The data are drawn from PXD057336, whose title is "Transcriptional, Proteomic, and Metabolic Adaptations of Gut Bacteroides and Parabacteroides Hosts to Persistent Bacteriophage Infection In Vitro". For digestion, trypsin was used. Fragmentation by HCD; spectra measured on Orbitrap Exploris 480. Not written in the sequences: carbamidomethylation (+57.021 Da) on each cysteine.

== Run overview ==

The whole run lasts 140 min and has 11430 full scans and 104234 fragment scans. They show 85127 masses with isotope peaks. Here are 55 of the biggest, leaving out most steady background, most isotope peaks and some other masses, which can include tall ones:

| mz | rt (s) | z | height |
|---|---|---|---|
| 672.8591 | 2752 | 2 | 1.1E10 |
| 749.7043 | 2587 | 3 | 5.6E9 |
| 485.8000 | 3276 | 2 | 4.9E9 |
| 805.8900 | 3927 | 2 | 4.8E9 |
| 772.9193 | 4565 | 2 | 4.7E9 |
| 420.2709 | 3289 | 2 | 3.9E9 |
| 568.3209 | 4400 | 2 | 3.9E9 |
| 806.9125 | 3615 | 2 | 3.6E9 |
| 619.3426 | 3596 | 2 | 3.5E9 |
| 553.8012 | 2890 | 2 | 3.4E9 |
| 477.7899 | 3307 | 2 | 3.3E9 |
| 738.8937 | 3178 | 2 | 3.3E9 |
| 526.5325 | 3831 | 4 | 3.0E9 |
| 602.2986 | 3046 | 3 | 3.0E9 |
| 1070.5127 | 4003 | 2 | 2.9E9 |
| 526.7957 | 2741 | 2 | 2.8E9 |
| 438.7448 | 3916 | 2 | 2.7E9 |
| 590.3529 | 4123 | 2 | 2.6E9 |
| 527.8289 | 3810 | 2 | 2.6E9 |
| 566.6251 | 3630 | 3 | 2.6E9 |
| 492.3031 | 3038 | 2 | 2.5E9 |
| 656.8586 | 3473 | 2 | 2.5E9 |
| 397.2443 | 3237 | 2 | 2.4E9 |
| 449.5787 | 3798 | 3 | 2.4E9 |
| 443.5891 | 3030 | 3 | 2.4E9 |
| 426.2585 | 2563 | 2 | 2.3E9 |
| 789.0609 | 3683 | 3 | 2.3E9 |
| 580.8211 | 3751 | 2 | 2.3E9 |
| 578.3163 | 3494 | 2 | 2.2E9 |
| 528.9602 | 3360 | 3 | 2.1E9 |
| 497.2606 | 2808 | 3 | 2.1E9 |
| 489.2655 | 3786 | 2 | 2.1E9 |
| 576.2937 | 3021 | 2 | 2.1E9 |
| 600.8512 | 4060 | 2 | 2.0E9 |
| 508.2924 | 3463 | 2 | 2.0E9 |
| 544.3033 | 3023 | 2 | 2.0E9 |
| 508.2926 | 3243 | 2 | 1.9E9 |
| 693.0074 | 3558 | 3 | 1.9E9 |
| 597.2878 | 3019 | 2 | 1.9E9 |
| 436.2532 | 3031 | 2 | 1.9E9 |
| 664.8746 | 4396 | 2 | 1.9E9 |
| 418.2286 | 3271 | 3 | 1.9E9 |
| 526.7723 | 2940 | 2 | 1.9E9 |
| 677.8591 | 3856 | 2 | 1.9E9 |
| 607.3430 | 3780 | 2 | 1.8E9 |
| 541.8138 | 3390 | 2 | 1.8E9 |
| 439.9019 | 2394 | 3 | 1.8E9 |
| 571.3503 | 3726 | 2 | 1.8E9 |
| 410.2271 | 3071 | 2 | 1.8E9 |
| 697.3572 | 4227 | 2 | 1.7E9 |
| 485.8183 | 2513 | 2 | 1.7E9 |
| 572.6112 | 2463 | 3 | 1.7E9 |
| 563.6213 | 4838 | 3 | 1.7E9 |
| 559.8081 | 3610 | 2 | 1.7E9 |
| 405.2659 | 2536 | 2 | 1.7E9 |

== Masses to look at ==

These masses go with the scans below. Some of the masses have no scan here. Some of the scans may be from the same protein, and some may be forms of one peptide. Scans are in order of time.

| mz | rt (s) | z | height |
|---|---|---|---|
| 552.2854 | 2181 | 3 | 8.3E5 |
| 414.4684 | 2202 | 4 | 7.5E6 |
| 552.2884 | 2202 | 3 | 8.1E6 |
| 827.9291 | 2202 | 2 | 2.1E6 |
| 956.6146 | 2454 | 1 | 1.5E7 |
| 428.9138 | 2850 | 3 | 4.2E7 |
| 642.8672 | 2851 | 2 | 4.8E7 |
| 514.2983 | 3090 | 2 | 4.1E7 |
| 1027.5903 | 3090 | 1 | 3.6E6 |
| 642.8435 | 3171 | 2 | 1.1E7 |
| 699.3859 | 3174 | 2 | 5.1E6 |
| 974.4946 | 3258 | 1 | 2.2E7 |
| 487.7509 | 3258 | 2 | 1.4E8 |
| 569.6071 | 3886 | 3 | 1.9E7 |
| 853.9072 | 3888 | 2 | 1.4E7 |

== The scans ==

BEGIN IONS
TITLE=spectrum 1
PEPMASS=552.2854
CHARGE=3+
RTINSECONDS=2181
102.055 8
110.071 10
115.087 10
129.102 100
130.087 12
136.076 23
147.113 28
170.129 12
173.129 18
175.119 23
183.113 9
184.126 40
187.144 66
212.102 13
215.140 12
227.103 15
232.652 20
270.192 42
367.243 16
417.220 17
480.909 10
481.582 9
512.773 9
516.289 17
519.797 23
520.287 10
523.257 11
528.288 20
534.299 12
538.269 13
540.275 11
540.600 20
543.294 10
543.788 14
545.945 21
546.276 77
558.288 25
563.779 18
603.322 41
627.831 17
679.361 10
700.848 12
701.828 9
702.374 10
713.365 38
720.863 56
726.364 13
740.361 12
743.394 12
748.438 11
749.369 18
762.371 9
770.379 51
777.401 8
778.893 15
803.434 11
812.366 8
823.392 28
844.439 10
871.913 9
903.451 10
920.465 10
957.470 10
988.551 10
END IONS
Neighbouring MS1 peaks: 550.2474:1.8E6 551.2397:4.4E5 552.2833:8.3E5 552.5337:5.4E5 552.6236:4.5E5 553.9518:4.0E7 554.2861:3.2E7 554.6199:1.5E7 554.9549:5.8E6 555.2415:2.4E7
Annotation:
175.119  y1
417.220  y4
516.289  y5
603.322  y6
803.434  y8
988.551  y10
627.831  y12^2
720.863  y14^2
480.909  y14^3
777.401  y15^2
215.140  b2
187.144  a2
102.055  immonium E
110.071  immonium H
Best match: TLGEHEGKTVSVNAGR
Reliability: 0.90
Alternative assignments: n/a
Protein: DNA topoisomerase 1 (topA, A0AB37MI84, Bacteroides intestinalis)

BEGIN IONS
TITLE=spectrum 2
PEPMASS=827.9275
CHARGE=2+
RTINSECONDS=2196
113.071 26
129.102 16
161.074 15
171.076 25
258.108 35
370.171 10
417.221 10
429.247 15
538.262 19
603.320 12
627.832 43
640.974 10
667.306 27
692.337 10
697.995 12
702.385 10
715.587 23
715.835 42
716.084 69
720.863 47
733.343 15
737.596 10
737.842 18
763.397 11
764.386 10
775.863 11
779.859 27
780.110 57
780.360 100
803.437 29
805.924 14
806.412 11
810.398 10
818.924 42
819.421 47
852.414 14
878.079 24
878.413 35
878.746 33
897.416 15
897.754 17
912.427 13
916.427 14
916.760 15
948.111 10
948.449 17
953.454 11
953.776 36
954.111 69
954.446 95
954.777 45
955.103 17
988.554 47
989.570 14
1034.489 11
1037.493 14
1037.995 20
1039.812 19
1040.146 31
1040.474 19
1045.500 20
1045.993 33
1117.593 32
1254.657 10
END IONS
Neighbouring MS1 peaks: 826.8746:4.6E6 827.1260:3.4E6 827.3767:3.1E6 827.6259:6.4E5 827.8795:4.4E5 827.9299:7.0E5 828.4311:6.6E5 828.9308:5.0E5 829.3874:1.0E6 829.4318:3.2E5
Same neutral mass as scan 1, at another charge and at about the same time. Recurring here: scan 1's y4, y6, y8, y10, y12^2 and y14^2.
Annotation:
417.221  y4
603.320  y6
702.385  y7
803.437  y8
988.554  y10
1117.593  y11
1254.657  y12
627.832  y12^2
720.863  y14^2
538.262  b5
667.306  b6
852.414  b8
818.924  parent-H2O^2
819.421  parent-NH3^2
Best match: TLGEHEGKTVSVNAGR
Reliability: 0.99
Alternative assignments: n/a
Protein: DNA topoisomerase 1 (topA, A0AB37MI84, Bacteroides intestinalis)

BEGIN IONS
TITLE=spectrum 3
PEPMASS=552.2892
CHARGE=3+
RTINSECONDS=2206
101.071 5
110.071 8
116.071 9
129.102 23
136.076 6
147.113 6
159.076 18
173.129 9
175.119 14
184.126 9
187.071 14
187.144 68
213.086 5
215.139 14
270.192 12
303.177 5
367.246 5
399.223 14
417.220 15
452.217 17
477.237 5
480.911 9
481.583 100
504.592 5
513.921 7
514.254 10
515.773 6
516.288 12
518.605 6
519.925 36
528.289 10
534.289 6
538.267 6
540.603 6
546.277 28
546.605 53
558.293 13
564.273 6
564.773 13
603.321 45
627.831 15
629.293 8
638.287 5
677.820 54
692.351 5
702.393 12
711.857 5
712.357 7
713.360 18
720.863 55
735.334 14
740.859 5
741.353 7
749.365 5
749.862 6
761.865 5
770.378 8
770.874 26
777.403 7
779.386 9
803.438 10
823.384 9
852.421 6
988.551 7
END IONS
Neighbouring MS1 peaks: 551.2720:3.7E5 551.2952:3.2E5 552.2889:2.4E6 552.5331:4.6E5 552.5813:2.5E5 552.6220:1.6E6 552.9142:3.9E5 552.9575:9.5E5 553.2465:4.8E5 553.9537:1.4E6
Same neutral mass as scan 2, in a different charge state and at about the same time. Shared peaks include scan 2's b8, y4, y6, y7, y8, y10, y12^2 and y14^2.
Annotation:
175.119  y1
303.177  y3
417.220  y4
516.288  y5
603.321  y6
702.393  y7
803.438  y8
988.551  y10
627.831  y12^2
692.351  y13^2
720.863  y14^2
480.911  y14^3
777.403  y15^2
518.605  y15^3
215.139  b2
538.267  b5
852.421  b8
477.237  b9^2
712.357  b14^2
711.857  y14-H2O^2
187.144  a2
159.076  int. GE-CO
187.071  int. GE
110.071  immonium H
Best match: TLGEHEGKTVSVNAGR
Reliability: 0.99
Alternative assignments: n/a
Protein: DNA topoisomerase 1 (topA, A0AB37MI84, Bacteroides intestinalis)

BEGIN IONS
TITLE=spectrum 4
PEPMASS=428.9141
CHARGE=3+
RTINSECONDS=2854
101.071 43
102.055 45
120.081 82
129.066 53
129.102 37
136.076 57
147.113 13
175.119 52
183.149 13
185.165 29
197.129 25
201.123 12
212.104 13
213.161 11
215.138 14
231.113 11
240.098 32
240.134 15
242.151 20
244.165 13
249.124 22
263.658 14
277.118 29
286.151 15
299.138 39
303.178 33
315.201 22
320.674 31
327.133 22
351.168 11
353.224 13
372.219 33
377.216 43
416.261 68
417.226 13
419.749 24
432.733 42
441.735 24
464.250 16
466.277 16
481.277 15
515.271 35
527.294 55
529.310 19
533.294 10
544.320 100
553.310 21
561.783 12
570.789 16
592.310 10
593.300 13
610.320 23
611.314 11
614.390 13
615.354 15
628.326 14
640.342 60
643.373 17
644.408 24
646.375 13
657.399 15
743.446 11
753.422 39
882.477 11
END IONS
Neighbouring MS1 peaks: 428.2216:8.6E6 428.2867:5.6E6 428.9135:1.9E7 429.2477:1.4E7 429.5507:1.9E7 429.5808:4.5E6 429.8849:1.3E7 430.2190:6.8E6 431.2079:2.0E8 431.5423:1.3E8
Annotation:
175.119  y1
303.178  y2
416.261  y3
544.320  y4
657.399  y5
628.326  b5
286.151  y2-NH3
527.294  y4-NH3
240.134  b2-H2O
481.277  b4-H2O
610.320  b5-H2O
102.055  a1
101.071  immonium Q
Best match: EKLQELQLQR
Reliability: 0.99
Alternative assignments: n/a
Protein: Phenylacetate-coenzyme A ligase (DWX27_06600, A0AAQ0RTL8, Bacteroides intestinalis)
Probable second peptide in the scan: EQFELSSYKR (3+, m/z 429.55): y3 466.277, y4 553.310, y5 640.342, y6 753.422

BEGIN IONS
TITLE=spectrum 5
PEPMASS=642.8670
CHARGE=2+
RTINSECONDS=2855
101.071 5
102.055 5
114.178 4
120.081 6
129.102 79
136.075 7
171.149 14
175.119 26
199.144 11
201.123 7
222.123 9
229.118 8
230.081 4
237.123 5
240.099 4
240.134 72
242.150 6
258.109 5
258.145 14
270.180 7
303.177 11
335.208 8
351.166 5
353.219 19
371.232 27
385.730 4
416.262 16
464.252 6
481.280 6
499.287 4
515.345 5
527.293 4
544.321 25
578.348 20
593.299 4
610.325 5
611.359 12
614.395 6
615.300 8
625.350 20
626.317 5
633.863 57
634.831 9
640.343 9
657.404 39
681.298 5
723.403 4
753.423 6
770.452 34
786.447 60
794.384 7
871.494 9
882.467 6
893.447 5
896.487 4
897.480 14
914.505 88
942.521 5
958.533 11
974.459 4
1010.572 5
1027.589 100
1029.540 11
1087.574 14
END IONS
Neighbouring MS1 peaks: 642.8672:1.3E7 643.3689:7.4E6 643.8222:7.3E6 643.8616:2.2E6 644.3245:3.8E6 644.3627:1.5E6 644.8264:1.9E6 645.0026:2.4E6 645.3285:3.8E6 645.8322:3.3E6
The same neutral mass as scan 4, in a different charge state and at about the same time. Shared peaks include that scan's y1, y2, y3, y4 and y5.
Annotation:
175.119  y1
303.177  y2
416.262  y3
544.321  y4
657.404  y5
786.447  y6
914.505  y7
1027.589  y8
578.348  y9^2
258.145  b2
371.232  b3
499.287  b4
527.293  y4-NH3
896.487  y7-H2O
897.480  y7-NH3
1010.572  y8-NH3
240.134  b2-H2O
353.219  b3-H2O
481.280  b4-H2O
610.325  b5-H2O
723.403  b6-H2O
102.055  a1
633.863  parent-H2O^2
240.099  int. QE-H2O
242.150  int. LQ
258.109  int. QE
101.071  immonium Q
Best match: EKLQELQLQR
Reliability: 0.99
Alternative assignments: n/a
Protein: Phenylacetate-coenzyme A ligase (DWX27_06600, A0AAQ0RTL8, Bacteroides intestinalis)
Probable second peptide in the scan: VVESTPVATAGVR (2+, m/z 643.36): b2 199.144, y8 770.452, y9 871.494, y10 958.533, y11 1087.574

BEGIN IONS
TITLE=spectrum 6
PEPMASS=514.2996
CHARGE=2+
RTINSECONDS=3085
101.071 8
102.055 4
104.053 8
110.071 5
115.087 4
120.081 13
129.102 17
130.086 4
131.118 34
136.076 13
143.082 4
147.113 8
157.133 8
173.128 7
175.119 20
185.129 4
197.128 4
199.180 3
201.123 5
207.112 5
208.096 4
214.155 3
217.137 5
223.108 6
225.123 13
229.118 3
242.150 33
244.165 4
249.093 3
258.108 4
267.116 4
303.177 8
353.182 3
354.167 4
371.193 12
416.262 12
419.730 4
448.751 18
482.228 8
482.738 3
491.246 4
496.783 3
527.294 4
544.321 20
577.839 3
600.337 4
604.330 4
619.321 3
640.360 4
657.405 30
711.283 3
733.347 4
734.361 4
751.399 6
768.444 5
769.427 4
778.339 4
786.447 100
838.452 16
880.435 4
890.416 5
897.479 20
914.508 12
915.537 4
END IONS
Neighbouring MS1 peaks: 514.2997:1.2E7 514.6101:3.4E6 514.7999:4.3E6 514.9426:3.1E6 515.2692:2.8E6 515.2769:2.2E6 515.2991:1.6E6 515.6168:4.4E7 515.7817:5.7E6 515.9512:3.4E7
Against scan 5, this peptide measures about 257.13 Da lighter. Shared peaks include that scan's y1, y2, y3, y4, y5, y6 and y7. Shifted by that mass: that scan's b4 to 242.150 (b2 here).
Annotation:
175.119  y1
303.177  y2
416.262  y3
544.321  y4
657.405  y5
786.447  y6
914.508  y7
242.150  b2
371.193  b3
527.294  y4-NH3
768.444  y6-H2O
769.427  y6-NH3
897.479  y7-NH3
448.751  y7-H2O^2
225.123  b2-NH3
353.182  b3-H2O
354.167  b3-NH3
214.155  a2
258.108  int. QE
101.071  immonium Q
102.055  immonium E
Best match: LQELQLQR
Reliability: 0.99
Alternative assignments: n/a
Protein: Phenylacetate-coenzyme A ligase (DWX27_06600, A0AAQ0RTL8, Bacteroides intestinalis)

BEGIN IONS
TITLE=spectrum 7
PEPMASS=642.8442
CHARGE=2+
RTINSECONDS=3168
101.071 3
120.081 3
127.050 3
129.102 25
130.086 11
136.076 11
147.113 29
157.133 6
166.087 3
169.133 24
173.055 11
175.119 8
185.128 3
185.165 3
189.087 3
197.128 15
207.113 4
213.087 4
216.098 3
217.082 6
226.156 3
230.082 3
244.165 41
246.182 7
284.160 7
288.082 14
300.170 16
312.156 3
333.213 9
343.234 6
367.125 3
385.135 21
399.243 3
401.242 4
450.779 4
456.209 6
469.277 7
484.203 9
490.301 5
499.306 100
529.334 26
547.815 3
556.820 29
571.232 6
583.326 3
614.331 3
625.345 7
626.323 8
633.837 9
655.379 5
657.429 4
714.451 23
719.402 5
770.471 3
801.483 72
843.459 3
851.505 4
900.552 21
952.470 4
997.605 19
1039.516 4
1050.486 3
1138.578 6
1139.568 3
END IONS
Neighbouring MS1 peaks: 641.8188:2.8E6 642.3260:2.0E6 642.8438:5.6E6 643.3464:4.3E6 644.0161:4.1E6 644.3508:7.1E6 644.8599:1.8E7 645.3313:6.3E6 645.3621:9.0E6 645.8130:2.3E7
Annotation:
147.113  y1
246.182  y2
333.213  y3
529.334  y5
657.429  y6
714.451  y7
801.483  y8
401.242  y8^2
900.552  y9
450.779  y9^2
997.605  y10
499.306  y10^2
556.820  y11^2
614.331  y12^2
173.055  b2
288.082  b3
385.135  b4
484.203  b5
571.232  b6
952.470  b10
1138.578  b12
129.102  y1-H2O
130.086  y1-NH3
490.301  y10-H2O^2
547.815  y11-H2O^2
367.125  b4-H2O
456.209  a5
633.837  parent-H2O^2
169.133  int. PV-CO
197.128  int. PV
213.087  int. DP
226.156  int. KP
284.160  int. PVS
312.156  int. DPV
469.277  int. PVSGK
Best match: GDDPVSGKPVSVK
Reliability: 0.99
Alternative assignments: n/a
Protein: DNA topoisomerase 1 (topA, A0AB37MI84, Bacteroides intestinalis)

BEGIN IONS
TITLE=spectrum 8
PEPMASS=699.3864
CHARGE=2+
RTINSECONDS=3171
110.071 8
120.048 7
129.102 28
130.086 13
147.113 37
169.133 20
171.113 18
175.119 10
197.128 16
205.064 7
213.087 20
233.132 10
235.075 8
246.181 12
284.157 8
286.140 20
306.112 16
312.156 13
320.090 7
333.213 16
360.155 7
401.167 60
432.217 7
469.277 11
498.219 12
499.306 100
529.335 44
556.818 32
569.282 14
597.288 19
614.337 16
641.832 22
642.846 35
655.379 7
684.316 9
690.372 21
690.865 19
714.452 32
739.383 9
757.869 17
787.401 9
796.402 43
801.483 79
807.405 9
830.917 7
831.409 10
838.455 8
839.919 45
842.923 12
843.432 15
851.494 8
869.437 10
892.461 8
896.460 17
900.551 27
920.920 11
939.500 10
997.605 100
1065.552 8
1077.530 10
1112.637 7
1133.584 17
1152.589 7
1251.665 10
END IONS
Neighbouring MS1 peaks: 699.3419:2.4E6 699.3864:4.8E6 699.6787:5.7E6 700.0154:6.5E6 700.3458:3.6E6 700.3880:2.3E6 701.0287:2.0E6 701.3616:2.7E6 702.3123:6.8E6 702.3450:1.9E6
Compared with scan 7, the neutral mass is about 113.08 Da heavier. The peaks in common include that scan's y5, y7, y8, y9, y10, y10^2, y11^2 and y12^2. Moved by the same mass: that scan's b2 to 286.140 (b3 here), b3 to 401.167 (b4 here), b4 to 498.219 (b5 here), b5 to 597.288 (b6 here), b6 to 684.316 (b7 here).
Annotation:
147.113  y1
246.181  y2
333.213  y3
529.335  y5
714.452  y7
801.483  y8
900.551  y9
997.605  y10
499.306  y10^2
1112.637  y11
556.818  y11^2
614.337  y12^2
642.846  y13^2
171.113  b2
286.140  b3
401.167  b4
498.219  b5
597.288  b6
684.316  b7
869.437  b9
1065.552  b11
1152.589  b12
1251.665  b13
129.102  y1-H2O
130.086  y1-NH3
169.133  int. PV-CO
197.128  int. PV
213.087  int. DP
312.156  int. DPV
469.277  int. PVSGK
Best match: LGDDPVSGKPVSVK
Reliability: 0.99
Alternative assignments: n/a
Protein: DNA topoisomerase 1 (topA, A0AB37MI84, Bacteroides intestinalis)

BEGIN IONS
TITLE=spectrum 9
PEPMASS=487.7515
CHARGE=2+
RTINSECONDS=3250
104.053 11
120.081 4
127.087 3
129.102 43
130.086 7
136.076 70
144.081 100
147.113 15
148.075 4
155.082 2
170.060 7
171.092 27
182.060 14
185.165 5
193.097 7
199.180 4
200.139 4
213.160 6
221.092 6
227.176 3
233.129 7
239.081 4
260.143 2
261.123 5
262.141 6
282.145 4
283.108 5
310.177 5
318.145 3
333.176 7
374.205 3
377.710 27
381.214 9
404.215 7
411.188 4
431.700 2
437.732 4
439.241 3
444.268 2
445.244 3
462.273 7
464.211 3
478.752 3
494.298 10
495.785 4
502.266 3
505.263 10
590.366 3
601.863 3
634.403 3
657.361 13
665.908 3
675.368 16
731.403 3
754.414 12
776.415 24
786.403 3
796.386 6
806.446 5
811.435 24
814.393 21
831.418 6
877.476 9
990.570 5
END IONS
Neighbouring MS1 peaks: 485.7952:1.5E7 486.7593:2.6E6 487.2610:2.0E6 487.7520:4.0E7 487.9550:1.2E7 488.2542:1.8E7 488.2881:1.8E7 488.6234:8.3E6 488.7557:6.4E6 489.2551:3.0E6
Annotation:
147.113  y1
310.177  y2
381.214  y3
494.298  y4
657.361  y5
754.414  y6
377.710  y6^2
811.435  y7
221.092  b2
318.145  b3
129.102  y1-H2O
130.086  y1-NH3
193.097  a2
478.752  parent-H2O^2
374.205  int. PYI
445.244  int. PYIA
136.076  immonium Y
Best match: YGPYIAYK
Reliability: 0.99
Alternative assignments: n/a
Protein: DNA topoisomerase 1 (topA, A0AB37MI84, Bacteroides intestinalis)
Probable second peptide in the scan: MKVLIATDKPFAK (3+, m/z 487.96): b2 260.143, y4 462.273, y5 590.366, y7 806.446, y8 877.476

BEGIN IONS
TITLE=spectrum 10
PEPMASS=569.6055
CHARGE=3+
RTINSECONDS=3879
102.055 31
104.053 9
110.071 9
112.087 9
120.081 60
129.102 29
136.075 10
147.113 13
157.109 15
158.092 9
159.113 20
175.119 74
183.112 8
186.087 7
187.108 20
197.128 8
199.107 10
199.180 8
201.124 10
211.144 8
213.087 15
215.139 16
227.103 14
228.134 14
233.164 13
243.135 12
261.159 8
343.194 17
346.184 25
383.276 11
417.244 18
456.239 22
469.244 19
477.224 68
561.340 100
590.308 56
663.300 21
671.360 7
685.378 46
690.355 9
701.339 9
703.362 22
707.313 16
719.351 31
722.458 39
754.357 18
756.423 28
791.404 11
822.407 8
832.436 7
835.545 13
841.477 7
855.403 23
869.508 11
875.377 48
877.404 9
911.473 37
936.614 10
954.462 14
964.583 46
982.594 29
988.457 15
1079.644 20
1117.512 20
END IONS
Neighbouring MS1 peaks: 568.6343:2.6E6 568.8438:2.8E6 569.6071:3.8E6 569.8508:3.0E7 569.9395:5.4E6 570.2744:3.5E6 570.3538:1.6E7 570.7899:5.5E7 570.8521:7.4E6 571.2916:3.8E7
Annotation:
175.119  y1
346.184  y3
477.224  y4
590.308  y5
719.351  y6
832.436  y7
663.300  b5
875.377  b7
988.457  b8
1117.512  b9
157.109  y1-H2O
158.092  y1-NH3
701.339  y6-H2O
707.313  y12-H2O^2
102.055  immonium E
104.053  immonium M
112.087  immonium R-NH3
120.081  immonium F
Best match: KFEEEPDLEIMNGR
Reliability: 0.98
Alternative assignments: n/a
Protein: DNA topoisomerase 1 (topA, A0AB37MI84, Bacteroides intestinalis)

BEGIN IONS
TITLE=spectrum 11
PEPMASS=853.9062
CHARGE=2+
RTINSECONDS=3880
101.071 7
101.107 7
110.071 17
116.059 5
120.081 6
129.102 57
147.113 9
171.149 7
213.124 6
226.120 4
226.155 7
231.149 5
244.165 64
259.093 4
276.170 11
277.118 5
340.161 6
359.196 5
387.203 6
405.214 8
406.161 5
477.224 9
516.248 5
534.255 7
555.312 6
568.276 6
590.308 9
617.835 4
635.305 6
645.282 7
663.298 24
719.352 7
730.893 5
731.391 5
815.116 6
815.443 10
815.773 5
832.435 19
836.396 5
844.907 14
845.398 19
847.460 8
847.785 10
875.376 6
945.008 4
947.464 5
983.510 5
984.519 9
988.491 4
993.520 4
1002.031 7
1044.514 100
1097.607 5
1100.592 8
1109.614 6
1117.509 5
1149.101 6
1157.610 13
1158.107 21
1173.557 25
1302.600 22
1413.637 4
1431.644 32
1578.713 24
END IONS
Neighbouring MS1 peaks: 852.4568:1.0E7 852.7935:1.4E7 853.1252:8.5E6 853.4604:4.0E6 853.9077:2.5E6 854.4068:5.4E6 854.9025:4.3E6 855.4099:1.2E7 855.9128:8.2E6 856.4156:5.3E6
The same neutral mass as scan 10, in a different charge state and at about the same time. Recurring here: that scan's b5, b7, b9, y4, y5, y6 and y7.
Annotation:
477.224  y4
590.308  y5
719.352  y6
832.435  y7
947.464  y8
1044.514  y9
1173.557  y10
1302.600  y11
1431.644  y12
1578.713  y13
276.170  b2
405.214  b3
534.255  b4
663.298  b5
875.376  b7
1117.509  b9
1413.637  y12-H2O
387.203  b3-H2O
516.248  b4-H2O
645.282  b5-H2O
101.107  a1
635.305  a5
844.907  parent-H2O^2
845.398  parent-NH3^2
259.093  int. EE
277.118  int. FE
406.161  int. FEE
120.081  immonium F
Best match: KFEEEPDLEIMNGR
Reliability: 0.99
Alternative assignments: n/a
Protein: DNA topoisomerase 1 (topA, A0AB37MI84, Bacteroides intestinalis)

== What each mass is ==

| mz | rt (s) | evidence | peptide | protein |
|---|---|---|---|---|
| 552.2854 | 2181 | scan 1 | TLGEHEGKTVSVNAGR | topA |
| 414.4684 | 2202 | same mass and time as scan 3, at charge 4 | TLGEHEGKTVSVNAGR | topA |
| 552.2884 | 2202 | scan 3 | TLGEHEGKTVSVNAGR | topA |
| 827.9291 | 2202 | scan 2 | TLGEHEGKTVSVNAGR | topA |
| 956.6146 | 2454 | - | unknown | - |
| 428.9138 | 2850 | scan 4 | EKLQELQLQR | Phenylacetate-coenzyme A ligase (A0AAQ0RTL8) |
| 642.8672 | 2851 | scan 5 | EKLQELQLQR | Phenylacetate-coenzyme A ligase (A0AAQ0RTL8) |
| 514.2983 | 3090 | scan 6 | LQELQLQR | Phenylacetate-coenzyme A ligase (A0AAQ0RTL8) |
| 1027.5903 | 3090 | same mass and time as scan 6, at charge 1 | LQELQLQR | Phenylacetate-coenzyme A ligase (A0AAQ0RTL8) |
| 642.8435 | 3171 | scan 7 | GDDPVSGKPVSVK | topA |
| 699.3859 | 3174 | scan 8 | LGDDPVSGKPVSVK | topA |
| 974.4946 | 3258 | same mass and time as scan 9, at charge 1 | YGPYIAYK | topA |
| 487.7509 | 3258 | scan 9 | YGPYIAYK | topA |
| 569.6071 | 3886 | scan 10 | KFEEEPDLEIMNGR | topA |
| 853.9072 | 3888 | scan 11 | KFEEEPDLEIMNGR | topA |

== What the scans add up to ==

- Scans 1, 2, 3, 7, 8, 9, 10 and 11: 5 peptides of DNA topoisomerase 1 (topA, A0AB37MI84, Bacteroides intestinalis). These scans cover residues 595-608, 655-670 and 716-737 of its 785 residues.
- Scans 4, 5 and 6: 2 peptides of Phenylacetate-coenzyme A ligase (DWX27_06600, A0AAQ0RTL8, Bacteroides intestinalis). These scans cover residues 16-25 of its 435 residues.